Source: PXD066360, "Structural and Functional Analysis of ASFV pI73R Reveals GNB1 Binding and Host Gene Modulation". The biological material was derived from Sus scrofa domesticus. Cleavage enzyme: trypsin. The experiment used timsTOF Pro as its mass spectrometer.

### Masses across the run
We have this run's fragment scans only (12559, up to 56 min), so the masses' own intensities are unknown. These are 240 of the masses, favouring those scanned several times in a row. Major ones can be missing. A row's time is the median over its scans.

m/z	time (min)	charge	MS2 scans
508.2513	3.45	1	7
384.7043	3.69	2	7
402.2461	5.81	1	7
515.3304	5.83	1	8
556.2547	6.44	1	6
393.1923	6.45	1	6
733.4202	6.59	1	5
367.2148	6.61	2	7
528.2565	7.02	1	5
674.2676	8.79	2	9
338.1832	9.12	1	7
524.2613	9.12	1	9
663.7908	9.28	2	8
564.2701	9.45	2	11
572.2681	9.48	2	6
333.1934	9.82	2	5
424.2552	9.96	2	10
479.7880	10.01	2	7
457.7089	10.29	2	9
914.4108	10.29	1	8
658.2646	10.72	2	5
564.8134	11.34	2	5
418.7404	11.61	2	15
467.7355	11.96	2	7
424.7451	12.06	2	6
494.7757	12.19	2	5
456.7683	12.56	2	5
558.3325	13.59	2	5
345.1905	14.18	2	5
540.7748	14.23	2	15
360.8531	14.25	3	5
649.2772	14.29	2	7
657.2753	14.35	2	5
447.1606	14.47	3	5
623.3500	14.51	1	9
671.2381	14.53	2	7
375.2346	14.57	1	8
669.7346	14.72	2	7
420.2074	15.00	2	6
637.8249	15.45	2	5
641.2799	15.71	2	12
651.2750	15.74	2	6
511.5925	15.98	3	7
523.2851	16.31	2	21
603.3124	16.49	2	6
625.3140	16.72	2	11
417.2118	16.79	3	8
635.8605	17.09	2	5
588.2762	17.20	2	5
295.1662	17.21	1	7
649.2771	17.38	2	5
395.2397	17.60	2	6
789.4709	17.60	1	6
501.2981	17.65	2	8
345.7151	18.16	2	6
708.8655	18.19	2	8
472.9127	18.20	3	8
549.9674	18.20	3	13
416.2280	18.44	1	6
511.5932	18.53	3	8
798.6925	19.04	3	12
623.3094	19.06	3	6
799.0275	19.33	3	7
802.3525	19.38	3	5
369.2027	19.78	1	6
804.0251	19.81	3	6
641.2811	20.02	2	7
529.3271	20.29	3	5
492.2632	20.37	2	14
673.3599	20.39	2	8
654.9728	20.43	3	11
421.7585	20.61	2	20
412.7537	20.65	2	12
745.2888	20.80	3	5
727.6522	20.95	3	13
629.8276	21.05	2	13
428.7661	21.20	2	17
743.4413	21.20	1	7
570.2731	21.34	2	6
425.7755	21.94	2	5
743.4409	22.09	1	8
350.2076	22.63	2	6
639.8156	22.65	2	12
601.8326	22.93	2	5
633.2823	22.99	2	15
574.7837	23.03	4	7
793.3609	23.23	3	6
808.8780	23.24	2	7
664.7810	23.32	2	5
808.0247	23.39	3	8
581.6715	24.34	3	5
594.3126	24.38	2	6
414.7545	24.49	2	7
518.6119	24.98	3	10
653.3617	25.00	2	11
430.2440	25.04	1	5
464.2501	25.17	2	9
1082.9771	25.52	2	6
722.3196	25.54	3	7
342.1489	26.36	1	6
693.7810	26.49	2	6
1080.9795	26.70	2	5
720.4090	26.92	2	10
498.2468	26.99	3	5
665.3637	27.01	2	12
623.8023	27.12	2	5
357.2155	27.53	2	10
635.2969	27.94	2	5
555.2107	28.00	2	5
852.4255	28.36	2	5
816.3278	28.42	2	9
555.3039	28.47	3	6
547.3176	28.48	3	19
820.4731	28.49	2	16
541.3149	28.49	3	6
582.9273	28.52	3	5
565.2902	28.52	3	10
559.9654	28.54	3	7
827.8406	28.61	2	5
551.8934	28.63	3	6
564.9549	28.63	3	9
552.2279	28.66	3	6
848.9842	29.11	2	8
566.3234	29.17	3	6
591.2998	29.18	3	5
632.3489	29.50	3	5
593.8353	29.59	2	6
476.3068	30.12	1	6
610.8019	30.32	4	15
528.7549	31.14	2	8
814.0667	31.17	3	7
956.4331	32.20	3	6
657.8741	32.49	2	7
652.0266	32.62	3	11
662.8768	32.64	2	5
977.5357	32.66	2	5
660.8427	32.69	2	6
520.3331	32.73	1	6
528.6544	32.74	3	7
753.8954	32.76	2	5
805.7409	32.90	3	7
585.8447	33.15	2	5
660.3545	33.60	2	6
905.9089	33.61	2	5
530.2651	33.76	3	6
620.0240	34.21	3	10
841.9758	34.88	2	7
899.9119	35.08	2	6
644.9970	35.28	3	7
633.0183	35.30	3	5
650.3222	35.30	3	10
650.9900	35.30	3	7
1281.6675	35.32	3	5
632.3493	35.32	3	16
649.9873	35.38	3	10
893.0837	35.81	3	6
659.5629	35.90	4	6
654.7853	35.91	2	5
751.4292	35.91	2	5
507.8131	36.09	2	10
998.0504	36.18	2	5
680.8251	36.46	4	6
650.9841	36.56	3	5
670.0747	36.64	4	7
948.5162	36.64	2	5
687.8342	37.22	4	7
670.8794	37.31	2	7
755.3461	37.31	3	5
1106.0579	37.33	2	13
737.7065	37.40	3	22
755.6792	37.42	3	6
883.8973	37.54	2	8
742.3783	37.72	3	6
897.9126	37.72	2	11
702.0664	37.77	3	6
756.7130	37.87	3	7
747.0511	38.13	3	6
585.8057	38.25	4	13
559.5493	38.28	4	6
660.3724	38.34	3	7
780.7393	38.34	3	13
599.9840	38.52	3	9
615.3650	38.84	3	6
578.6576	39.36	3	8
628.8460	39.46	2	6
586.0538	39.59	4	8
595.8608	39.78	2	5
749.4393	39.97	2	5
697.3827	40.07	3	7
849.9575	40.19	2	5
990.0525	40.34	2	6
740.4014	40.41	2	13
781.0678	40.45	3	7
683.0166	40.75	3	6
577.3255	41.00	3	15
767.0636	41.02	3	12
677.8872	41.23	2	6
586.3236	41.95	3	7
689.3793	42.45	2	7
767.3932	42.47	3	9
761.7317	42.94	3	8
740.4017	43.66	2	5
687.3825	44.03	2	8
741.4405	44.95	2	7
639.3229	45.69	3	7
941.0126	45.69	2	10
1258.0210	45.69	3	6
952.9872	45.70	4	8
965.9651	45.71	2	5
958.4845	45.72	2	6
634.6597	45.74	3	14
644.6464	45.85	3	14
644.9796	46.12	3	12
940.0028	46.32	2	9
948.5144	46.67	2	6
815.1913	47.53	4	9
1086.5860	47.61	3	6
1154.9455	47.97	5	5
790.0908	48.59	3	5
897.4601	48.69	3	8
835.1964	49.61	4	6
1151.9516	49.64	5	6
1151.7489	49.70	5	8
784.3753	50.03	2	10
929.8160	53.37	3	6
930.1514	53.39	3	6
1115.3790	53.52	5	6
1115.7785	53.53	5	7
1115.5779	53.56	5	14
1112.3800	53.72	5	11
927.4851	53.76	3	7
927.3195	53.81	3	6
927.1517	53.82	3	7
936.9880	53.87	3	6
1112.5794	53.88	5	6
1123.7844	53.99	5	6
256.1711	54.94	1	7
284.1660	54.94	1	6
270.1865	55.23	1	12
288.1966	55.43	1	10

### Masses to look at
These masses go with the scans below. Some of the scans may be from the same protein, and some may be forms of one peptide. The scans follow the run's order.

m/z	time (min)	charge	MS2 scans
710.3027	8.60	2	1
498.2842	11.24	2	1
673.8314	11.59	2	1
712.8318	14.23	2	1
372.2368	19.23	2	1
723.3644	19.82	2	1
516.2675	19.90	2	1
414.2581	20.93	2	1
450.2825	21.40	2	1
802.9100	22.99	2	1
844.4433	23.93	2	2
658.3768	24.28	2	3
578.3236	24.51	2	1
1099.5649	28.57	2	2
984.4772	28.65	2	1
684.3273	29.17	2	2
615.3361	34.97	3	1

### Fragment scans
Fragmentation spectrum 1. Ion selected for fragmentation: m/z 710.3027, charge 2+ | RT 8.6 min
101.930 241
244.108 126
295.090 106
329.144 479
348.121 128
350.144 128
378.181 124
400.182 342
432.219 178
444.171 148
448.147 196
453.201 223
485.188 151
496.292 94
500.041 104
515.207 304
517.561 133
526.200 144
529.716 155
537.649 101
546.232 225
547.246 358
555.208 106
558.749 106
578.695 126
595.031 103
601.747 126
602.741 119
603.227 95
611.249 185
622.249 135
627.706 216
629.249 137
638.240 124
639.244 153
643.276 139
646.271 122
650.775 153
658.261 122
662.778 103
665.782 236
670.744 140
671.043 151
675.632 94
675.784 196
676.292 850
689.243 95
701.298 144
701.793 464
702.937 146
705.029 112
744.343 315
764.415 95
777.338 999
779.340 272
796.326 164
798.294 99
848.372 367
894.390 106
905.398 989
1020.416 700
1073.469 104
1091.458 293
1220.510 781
Interpretation: AQEADGATEDQER
Est. probability: 0.99
From: Cell growth-regulating nucleolar protein (LYAR, A0A4X1SH49)
Ion assignments:
777.34: y6
905.40: y8
676.29: y5
1220.51: y11
1020.42: y9
329.14: b3
701.79: prec-NH3^2
848.37: y7
547.25: y4
400.18: b4
515.21: b5
1091.46: y10
665.78: y12-H2O^2
546.23: y10^2
453.20: y8^2
432.22: y3
444.17: internal QEAD
701.30: prec-H2O^2
643.28: b7
601.75: y11-H2O^2
555.21: b6-NH3

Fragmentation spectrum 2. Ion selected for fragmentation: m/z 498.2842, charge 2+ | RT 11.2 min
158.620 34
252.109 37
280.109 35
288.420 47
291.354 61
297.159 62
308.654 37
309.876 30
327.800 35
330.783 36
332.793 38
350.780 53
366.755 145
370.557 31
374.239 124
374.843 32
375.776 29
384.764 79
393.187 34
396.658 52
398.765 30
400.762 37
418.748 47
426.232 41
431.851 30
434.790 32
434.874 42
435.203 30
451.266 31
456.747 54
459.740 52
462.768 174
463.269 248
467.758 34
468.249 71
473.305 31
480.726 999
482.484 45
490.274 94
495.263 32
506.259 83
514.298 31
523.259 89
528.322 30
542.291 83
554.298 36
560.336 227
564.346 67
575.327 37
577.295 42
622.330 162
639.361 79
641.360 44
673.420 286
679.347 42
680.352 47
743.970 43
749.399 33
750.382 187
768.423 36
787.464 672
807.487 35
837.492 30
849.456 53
Interpretation: AHNLSVQVK
Est. probability: 0.99
From: Gag-pol (Q9N1T7)
Ion assignments:
787.46: y7
673.42: y6
560.34: y5
750.38: b7
462.77: y8^2
622.33: b6
374.24: y3
523.26: b5
849.46: b8
495.26: a5
473.31: y4

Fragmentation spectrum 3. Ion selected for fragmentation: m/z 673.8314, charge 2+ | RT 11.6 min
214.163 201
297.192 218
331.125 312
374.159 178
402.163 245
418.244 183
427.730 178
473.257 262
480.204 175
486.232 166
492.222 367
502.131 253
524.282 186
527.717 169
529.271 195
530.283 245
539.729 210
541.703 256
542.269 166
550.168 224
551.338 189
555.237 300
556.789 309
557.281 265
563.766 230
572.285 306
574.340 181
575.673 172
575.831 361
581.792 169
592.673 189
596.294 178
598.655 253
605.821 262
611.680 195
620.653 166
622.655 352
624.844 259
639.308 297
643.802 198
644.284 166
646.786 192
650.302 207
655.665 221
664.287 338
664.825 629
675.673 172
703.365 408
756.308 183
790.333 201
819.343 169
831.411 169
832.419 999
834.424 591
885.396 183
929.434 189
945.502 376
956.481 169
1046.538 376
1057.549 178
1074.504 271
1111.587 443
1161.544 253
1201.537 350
Interpretation: ANDTLEERAEAK
Est. probability: 0.99
From: Cell growth-regulating nucleolar protein (LYAR, A0A4X1SH49)
Ion assignments:
832.42: y7
664.83: prec-H2O^2
703.37: y6
945.50: y8
1046.54: y9
492.22: b9-NH3^2
331.13: internal NDT
572.29: y10-H2O^2
473.26: y8^2
402.16: b4
929.43: b8
756.31: b7-NH3
574.34: y5
486.23: internal EERA
644.28: b6

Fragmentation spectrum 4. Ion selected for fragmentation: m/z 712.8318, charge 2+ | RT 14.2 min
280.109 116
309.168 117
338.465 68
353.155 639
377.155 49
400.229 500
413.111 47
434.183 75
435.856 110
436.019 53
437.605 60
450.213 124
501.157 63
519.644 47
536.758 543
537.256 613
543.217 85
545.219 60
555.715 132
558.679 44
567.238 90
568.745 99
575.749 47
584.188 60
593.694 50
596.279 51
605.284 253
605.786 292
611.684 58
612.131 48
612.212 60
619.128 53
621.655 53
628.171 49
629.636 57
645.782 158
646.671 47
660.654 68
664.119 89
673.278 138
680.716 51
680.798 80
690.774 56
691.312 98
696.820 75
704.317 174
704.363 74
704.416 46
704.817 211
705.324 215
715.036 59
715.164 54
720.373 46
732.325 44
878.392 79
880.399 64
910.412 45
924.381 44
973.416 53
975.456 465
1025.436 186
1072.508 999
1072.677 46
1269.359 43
Interpretation: TNHPPFSEDPQR
Est. probability: 0.99
From: Gag-pol (Q9N1T7)
Ion assignments:
1072.51: y9
353.16: b3
537.26: y9^2 isotope
536.76: y9^2
400.23: y3
975.46: y8
605.79: y10^2 isotope
605.28: y10^2
705.32: prec-NH3^2 2nd isotope
704.82: prec-NH3^2 isotope
1025.44: b9
704.32: prec-NH3^2
450.21: b4
878.39: y7
596.28: y10-H2O^2
910.41: b8

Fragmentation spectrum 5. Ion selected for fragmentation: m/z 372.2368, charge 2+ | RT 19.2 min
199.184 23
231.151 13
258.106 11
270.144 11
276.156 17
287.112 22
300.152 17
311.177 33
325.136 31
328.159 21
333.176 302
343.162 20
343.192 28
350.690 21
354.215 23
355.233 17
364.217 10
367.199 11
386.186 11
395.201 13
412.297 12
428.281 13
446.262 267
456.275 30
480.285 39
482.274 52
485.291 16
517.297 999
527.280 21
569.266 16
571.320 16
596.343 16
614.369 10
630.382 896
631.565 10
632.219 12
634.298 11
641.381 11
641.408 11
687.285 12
Interpretation: ILALGEK
Est. probability: 0.99
From: Gag-pol (Q9N1T7)
Ion assignments:
517.30: y5
630.38: y6
333.18: y3
446.26: y4
276.16: y2
355.23: internal LALG

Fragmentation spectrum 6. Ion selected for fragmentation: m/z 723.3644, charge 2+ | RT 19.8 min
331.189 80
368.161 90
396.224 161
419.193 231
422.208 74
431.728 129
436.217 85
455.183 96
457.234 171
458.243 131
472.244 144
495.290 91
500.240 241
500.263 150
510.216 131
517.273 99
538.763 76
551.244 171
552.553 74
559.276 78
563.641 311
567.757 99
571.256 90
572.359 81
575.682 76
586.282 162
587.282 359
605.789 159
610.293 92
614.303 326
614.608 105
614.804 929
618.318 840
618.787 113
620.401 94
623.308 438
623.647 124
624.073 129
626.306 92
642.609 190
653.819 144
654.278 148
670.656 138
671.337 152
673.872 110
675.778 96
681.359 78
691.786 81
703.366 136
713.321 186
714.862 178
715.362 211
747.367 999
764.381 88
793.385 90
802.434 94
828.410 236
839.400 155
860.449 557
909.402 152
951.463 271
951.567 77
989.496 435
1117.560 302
Interpretation: SLQQELETQNQK
Est. probability: 0.99
From: Kinesin-like protein (KIF23, F1SIT8)
Ion assignments:
747.37: y6
614.80: y10-NH3^2
618.32: y5
860.45: y7
623.31: y10^2
989.50: y8
614.30: y10-H2O^2
1117.56: y9
500.24: y4-NH3
828.41: b7
715.36: prec-NH3^2 isotope
714.86: prec-NH3^2
457.23: b4
586.28: b5
671.34: y11-NH3^2
472.24: internal LETQ
517.27: y4
559.28: y9^2
681.36: b6-H2O
422.21: y7-NH3^2

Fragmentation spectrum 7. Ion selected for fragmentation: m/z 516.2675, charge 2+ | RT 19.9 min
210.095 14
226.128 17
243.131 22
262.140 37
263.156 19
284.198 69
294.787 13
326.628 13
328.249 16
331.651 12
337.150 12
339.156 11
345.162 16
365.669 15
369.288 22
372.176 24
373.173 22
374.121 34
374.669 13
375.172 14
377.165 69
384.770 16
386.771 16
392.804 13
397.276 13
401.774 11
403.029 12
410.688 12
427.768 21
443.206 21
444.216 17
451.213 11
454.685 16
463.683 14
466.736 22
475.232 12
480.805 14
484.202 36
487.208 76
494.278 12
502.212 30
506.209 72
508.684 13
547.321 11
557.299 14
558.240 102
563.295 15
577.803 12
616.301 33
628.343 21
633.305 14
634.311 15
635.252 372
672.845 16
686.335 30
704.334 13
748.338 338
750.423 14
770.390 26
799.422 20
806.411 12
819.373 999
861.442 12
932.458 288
Interpretation: VLALEEDKD
Est. probability: 0.99
From: Gag-pol (Q9N1T7)
Ion assignments:
819.37: y7
635.25: y5
748.34: y6
932.46: y8
506.21: y4
284.20: b3
377.17: y3
262.14: y2
374.12: internal EED
502.21: internal EEDK
770.39: b7
372.18: internal LEE
466.74: y8^2
369.29: a4
373.17: internal EDK
365.67: y6-H2O^2
374.67: y6^2
397.28: b4

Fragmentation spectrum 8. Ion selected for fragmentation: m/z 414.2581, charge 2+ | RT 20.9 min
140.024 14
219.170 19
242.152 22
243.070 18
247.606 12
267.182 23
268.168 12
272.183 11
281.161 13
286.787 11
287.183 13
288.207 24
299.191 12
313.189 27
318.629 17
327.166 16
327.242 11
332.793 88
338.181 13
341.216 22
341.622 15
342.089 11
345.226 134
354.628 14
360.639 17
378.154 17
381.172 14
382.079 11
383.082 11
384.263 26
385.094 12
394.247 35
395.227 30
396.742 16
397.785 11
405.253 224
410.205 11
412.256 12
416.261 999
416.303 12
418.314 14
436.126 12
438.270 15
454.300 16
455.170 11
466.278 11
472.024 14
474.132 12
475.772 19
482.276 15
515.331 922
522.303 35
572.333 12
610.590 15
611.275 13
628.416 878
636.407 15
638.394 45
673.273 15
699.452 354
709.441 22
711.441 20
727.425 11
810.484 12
Interpretation: QALVAGLR
Est. probability: 0.99
From: Gag-pol (Q9N1T7)
Ion assignments:
416.26: y4
515.33: y5
628.42: y6
699.45: y7
405.25: prec-H2O^2
345.23: y3
394.25: b4-H2O
522.30: b6-H2O
395.23: b4-NH3
313.19: b3
384.26: a4
288.21: y2
242.15: internal AGL
341.22: internal LVAG
412.26: b4

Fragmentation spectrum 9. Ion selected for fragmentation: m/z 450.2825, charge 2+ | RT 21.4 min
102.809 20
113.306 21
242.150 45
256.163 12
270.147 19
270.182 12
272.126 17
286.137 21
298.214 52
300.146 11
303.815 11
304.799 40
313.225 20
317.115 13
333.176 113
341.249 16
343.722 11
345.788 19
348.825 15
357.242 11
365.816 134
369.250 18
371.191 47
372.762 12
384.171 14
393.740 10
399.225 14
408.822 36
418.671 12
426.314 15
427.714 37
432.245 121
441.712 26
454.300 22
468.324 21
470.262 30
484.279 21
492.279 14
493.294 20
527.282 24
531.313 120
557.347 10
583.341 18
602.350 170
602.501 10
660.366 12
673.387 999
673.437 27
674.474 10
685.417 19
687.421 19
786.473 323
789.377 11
Interpretation: ILAAVVEGK
Est. probability: 0.99
From: Gag-pol (Q9N1T7)
Ion assignments:
673.39: y7
786.47: y8
602.35: y6
432.25: y4
531.31: y5
333.18: y3
298.21: b3
242.15: internal AAV
468.32: b5
369.25: b4
399.23: internal AVVE
270.18: internal AVV
393.74: y8^2

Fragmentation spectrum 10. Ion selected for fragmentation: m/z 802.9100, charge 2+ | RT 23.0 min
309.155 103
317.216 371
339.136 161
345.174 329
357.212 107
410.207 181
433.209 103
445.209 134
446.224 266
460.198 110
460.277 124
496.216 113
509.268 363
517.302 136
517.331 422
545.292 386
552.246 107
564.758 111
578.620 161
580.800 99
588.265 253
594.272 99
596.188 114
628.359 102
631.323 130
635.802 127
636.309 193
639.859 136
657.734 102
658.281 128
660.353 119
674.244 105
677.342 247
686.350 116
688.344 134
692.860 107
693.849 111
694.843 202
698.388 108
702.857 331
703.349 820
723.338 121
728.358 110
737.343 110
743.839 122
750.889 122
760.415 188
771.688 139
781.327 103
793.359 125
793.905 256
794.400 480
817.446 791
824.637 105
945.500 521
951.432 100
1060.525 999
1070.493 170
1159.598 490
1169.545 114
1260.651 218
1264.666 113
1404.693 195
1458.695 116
Interpretation: SIGSTVDQGNESIVAK
Est. probability: 0.99
From: Rac GTPase-activating protein 1 (RACGAP1, A0A8D1GWA1)
Ion assignments:
1060.53: y10
817.45: y8
945.50: y9
1159.60: y11
794.40: prec-NH3^2
517.33: y5
545.29: b6
317.22: y3
702.86: y14^2
345.17: b4
446.22: b5
793.91: prec-H2O^2
1260.65: y12
1404.69: y14
760.42: y7
1070.49: b11-H2O
750.89: y15-NH3^2
1458.70: b15
693.85: y14-H2O^2
628.36: y6-H2O

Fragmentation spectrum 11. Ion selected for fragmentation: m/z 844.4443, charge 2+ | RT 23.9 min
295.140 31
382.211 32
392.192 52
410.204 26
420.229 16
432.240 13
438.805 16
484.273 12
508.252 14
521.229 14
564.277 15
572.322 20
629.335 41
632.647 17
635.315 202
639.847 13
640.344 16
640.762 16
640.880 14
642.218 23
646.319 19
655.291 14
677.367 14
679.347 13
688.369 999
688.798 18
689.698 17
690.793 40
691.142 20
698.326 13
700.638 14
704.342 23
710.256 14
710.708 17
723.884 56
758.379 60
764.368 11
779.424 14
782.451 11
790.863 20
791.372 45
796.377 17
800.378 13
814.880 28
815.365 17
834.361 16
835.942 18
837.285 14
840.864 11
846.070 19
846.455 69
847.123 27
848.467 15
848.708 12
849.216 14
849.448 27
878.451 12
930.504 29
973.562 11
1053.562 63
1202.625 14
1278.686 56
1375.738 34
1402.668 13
Interpretation: GPSAPPGAPVVEGPAAGTR
Est. probability: 0.90
From: Gag-pol (Q9N1T7)
Ion assignments:
688.37: y15^2
635.32: b8
1053.56: y11
758.38: y8
723.88: y16^2
1278.69: y14
392.19: b5-H2O
629.34: y7
1375.74: y15
382.21: a5
295.14: b4-H2O
930.50: b11
410.20: b5
572.32: y6
835.94: prec-NH3^2
420.23: y9-H2O^2
640.34: y14^2 isotope
564.28: b7
639.85: y14^2

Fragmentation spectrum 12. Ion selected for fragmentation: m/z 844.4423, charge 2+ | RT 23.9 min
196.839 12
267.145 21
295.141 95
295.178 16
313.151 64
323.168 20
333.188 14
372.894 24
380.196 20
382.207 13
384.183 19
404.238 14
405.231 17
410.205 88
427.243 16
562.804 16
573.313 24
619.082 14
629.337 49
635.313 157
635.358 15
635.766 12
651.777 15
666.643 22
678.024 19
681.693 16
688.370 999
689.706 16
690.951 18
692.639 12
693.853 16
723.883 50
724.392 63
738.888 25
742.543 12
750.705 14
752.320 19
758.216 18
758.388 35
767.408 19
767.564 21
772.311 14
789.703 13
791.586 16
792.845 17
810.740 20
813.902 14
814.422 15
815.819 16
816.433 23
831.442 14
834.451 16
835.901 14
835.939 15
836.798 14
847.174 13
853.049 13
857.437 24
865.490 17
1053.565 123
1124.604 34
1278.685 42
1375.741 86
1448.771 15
Same precursor as scan 11 and at about the same time. Recurring here: that scan's b8, y7, y8, y11, y14, y15, y15^2 and y16^2.
Interpretation: GPSAPPGAPVVEGPAAGTR
Est. probability: 0.99
From: Gag-pol (Q9N1T7)
Ion assignments:
688.37: y15^2
635.31: b8
1053.57: y11
295.14: b4-H2O
410.21: b5
1375.74: y15
313.15: b4
723.88: y16^2
629.34: y7
1278.69: y14
758.39: y8
1124.60: y12
857.44: y9
767.41: y17^2
562.80: y12^2
835.94: prec-NH3^2
831.44: b10
333.19: y3
382.21: a5

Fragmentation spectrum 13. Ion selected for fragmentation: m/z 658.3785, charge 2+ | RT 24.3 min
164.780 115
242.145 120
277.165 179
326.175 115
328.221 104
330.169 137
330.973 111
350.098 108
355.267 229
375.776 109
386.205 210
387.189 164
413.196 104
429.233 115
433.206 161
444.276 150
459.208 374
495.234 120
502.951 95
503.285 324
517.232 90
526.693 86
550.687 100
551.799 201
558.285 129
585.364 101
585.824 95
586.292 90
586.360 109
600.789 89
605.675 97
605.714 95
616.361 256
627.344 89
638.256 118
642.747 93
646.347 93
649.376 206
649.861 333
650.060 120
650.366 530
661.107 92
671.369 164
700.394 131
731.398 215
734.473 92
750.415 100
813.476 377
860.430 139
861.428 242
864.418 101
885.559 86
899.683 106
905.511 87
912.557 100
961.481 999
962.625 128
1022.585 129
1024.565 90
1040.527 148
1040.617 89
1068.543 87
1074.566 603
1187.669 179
Interpretation: KLITEDLVQEK
Est. probability: 0.99
From: MAGE domain-containing protein (A0A8D0MR73)
Ion assignments:
961.48: y8
1074.57: y9
650.37: prec-NH3^2 isotope
813.48: b7
459.21: internal ITED
649.86: prec-NH3^2
503.29: y4
616.36: y5
355.27: b3
731.40: y6
386.21: y3-H2O
649.38: prec-H2O^2
1187.67: y10
387.19: y3-NH3
860.43: y7
700.39: b6
1022.59: b9-H2O
585.36: b5
912.56: b8
585.82: y10-NH3^2
1040.62: b9

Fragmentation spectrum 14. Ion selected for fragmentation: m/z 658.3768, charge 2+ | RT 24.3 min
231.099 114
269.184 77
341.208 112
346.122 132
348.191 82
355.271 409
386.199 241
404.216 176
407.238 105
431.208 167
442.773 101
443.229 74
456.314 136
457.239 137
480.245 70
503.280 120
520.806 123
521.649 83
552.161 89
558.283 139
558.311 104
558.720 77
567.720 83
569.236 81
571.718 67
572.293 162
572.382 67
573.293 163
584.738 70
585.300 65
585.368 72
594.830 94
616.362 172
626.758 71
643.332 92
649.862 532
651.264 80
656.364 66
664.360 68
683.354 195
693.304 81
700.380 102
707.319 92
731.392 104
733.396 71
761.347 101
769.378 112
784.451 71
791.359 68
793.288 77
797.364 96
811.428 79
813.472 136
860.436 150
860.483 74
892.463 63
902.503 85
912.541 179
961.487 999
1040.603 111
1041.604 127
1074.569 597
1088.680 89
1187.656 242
The same precursor as scan 13 and at about the same time. Recurring here: that scan's b9, y4, y5, y6, y7, y8, y9 and y10.
Interpretation: KLITEDLVQEK
Est. probability: 0.99
From: MAGE domain-containing protein (A0A8D0MR73)
Ion assignments:
961.49: y8
1074.57: y9
649.86: prec-NH3^2
355.27: b3
1187.66: y10
386.20: y3-H2O
683.35: b6-NH3
912.54: b8
404.22: y3
616.36: y5
860.44: y7
456.31: b4
813.47: b7
346.12: internal TED
1041.60: b9 isotope
520.81: b9^2
503.28: y4
231.10: internal TE
1040.60: b9
407.24: b7^2
731.39: y6
700.38: b6
585.37: b5

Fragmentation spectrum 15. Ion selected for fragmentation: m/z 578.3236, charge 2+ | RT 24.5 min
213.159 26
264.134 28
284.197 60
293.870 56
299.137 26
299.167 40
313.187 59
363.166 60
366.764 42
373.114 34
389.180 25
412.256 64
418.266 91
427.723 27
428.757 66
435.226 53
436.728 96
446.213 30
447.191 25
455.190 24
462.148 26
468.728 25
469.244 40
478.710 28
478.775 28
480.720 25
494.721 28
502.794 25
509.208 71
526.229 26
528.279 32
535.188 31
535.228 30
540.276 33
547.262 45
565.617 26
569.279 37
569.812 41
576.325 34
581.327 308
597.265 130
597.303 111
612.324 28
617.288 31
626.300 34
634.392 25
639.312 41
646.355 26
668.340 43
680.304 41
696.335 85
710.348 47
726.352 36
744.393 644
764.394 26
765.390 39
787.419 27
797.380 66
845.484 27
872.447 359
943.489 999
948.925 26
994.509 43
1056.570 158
Interpretation: VLAQYYAVTK
Est. probability: 0.99
From: Cell growth-regulating nucleolar protein (LYAR, A0A4X1SH49)
Ion assignments:
943.49: y8
744.39: y6
872.45: y7
581.33: y5
1056.57: y9
436.73: y7^2
418.27: y4
412.26: b4
284.20: b3
363.17: internal AQY
313.19: internal LAQ
435.23: internal YAVT
569.81: prec-NH3^2
427.72: y7-H2O^2
526.23: internal AQYY
213.16: b2
455.19: internal QYY

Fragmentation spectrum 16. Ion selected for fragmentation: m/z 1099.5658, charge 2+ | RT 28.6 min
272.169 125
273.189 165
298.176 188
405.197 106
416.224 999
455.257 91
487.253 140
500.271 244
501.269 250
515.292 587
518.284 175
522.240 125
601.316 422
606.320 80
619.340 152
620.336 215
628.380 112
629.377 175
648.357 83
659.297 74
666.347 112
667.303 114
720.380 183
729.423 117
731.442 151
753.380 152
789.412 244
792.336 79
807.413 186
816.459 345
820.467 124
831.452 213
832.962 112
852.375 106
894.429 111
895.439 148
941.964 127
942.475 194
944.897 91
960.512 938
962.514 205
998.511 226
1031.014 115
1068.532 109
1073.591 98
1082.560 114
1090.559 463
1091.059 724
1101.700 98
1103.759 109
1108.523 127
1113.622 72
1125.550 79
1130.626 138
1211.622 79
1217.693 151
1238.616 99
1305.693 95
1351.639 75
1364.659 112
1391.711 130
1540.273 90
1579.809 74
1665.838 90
Interpretation: TTITTTTSSSSGLGSSTIVGSPR
Est. probability: 0.99
From: Myeloid associated differentiation marker (MYADM, A0A8D1RZD6)
Ion assignments:
416.22: y4
960.51: y10
1091.06: prec-NH3^2
515.29: y5
1090.56: prec-H2O^2
601.32: b6-H2O
816.46: y8
500.27: b5-H2O
789.41: b8-H2O
998.51: y21^2
298.18: b3-H2O
807.41: b8
720.38: b7
518.28: b5
619.34: b6
1130.63: y12
1391.71: y15
941.96: y20^2
272.17: y2
729.42: y7
628.38: y6
1364.66: b15-H2O
894.43: b9
405.20: internal TTTT
1238.62: b13
1073.59: y11
1665.84: b18-H2O
1579.81: y17

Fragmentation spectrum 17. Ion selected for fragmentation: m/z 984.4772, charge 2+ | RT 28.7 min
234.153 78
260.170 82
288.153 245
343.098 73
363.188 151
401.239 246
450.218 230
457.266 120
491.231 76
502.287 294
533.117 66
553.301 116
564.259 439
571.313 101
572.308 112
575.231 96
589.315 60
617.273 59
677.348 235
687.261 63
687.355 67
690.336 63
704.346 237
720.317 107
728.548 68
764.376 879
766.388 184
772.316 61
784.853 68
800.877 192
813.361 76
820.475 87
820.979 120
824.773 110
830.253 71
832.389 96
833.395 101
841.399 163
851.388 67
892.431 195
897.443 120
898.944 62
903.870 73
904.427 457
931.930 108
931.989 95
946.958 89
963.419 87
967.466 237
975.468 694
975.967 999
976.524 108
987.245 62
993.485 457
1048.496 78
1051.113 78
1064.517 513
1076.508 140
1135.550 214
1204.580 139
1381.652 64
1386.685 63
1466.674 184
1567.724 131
Interpretation: SSILTSDEAATQSLNSESK
Est. probability: 0.99
From: ATP-dependent RNA helicase (DDX18, A0A0B8S095)
Ion assignments:
975.97: prec-NH3^2
764.38: y7
975.47: b10
1064.52: y10
904.43: b9
993.49: y9
564.26: y5
502.29: b5
401.24: b4
288.15: b3
704.35: b7
677.35: y6
450.22: y4
1135.55: y11
892.43: y8
1466.67: y14
363.19: y3
1076.51: b11
1204.58: b12
1567.72: y15
897.44: y17^2
571.31: b6-H2O
833.40: b8
832.39: y16-NH3^2
1386.69: b14-H2O
589.32: b6

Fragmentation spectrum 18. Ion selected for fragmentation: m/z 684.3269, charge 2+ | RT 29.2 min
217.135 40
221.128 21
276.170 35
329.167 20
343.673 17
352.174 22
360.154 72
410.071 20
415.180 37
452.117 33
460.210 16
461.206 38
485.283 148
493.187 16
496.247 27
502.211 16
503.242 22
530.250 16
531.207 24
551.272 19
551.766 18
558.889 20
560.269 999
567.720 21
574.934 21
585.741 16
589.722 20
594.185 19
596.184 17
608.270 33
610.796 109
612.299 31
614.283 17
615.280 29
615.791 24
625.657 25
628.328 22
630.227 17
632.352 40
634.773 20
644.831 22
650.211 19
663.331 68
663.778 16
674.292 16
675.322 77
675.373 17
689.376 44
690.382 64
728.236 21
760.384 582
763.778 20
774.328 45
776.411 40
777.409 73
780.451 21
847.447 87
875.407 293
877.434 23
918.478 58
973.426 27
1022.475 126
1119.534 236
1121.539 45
Interpretation: FTPFDPTSEAQK
Est. probability: 0.99
From: Gag-pol (Q9N1T7)
Ion assignments:
560.27: y10^2
760.38: y7
875.41: y8
1119.53: y10
1022.48: y9
610.80: y11^2
675.32: prec-H2O^2
360.15: internal PFD
663.33: y6
461.21: internal TPFD
415.18: internal PTSE
608.27: b5
221.13: a2
551.27: y10-H2O^2

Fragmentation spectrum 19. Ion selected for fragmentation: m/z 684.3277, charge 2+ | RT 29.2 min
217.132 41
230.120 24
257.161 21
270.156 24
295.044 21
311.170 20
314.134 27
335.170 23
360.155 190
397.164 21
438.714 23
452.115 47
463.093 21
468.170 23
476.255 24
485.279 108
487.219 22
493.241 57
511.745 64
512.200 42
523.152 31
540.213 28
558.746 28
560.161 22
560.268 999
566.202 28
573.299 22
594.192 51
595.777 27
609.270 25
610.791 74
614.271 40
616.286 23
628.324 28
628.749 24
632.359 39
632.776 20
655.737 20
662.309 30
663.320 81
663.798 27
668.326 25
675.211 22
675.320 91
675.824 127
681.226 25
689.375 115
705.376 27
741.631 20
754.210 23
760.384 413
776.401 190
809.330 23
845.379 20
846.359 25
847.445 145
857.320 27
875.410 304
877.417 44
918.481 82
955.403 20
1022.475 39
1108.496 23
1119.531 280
The same precursor as scan 18 and at about the same time. The peaks in common include that scan's y6, y7, y8, y9, y10, y10^2 and y11^2.
Interpretation: FTPFDPTSEAQK
Est. probability: 0.99
From: Gag-pol (Q9N1T7)
Ion assignments:
560.27: y10^2
760.38: y7
875.41: y8
1119.53: y10
360.16: internal PFD
675.82: prec-H2O^2 isotope
675.32: prec-H2O^2
663.32: y6
610.79: y11^2
511.75: y9^2
493.24: b4
1022.48: y9
314.13: internal DPT
257.16: y2-H2O

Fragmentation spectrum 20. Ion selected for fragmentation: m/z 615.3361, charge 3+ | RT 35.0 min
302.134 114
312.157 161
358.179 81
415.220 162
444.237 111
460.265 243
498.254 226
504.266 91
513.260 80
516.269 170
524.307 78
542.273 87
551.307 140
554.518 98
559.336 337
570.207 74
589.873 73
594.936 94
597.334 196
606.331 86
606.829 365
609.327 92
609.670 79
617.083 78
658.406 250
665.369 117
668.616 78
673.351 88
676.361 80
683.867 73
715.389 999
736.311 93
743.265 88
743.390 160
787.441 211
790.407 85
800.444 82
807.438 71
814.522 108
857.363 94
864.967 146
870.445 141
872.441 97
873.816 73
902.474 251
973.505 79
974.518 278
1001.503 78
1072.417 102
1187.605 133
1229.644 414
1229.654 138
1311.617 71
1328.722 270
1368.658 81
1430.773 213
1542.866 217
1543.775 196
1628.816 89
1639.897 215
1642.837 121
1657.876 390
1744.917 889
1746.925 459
Interpretation: VSDLTVQKADEVVWVR
Est. probability: 0.99
From: Aspartate--tRNA ligase, cytoplasmic (F1S0D9)
Ion assignments:
715.39: y12^2
1744.92: y15
1657.88: y14
606.83: y10-NH3^2
559.34: y4
1328.72: y11
902.47: y7
658.41: y5
460.27: y3
498.25: b5-H2O
1542.87: y13
1639.90: y14-H2O
787.44: y6
597.33: b6-H2O
516.27: b5
415.22: b4
743.39: b7
551.31: y9^2
1229.65: y10
302.13: b3
609.33: prec-H2O^3
606.33: y10-H2O^2
609.67: prec-NH3^3
973.51: y8
683.87: b13-H2O^2

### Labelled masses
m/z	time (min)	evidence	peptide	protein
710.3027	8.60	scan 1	AQEADGATEDQER	LYAR
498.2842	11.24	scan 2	AHNLSVQVK	Gag-pol (Q9N1T7)
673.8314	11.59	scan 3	ANDTLEERAEAK	LYAR
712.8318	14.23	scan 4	TNHPPFSEDPQR	Gag-pol (Q9N1T7)
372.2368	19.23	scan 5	ILALGEK	Gag-pol (Q9N1T7)
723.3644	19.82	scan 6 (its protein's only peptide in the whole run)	SLQQELETQNQK	KIF23 (rests on one peptide)
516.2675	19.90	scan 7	VLALEEDKD	Gag-pol (Q9N1T7)
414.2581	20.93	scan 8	QALVAGLR	Gag-pol (Q9N1T7)
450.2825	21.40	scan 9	ILAAVVEGK	Gag-pol (Q9N1T7)
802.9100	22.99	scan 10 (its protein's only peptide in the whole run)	SIGSTVDQGNESIVAK	RACGAP1 (rests on one peptide)
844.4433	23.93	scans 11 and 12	GPSAPPGAPVVEGPAAGTR	Gag-pol (Q9N1T7)
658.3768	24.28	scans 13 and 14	KLITEDLVQEK	MAGE domain-containing protein (A0A8D0MR73)
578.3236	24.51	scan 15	VLAQYYAVTK	LYAR
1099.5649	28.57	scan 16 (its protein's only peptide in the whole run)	TTITTTTSSSSGLGSSTIVGSPR	MYADM (rests on one peptide)
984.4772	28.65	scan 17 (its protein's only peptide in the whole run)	SSILTSDEAATQSLNSESK	DDX18 (rests on one peptide)
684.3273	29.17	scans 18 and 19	FTPFDPTSEAQK	Gag-pol (Q9N1T7)
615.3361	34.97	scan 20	VSDLTVQKADEVVWVR	Aspartate--tRNA ligase, cytoplasmic (F1S0D9)

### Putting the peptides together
- Scans 1, 3 and 15: 3 peptides of Cell growth-regulating nucleolar protein (LYAR, A0A4X1SH49). These scans cover residues 175-186, 257-269 and 343-352 of its 386 residues.
- Scans 2, 4, 5, 7, 8, 9, 11, 12, 18 and 19: 8 peptides of Gag-pol (Q9N1T7). These scans cover residues 23-31, 111-117, 160-178, 226-237, 321-328, 365-376, 452-460 and 516-524 of its 664 residues.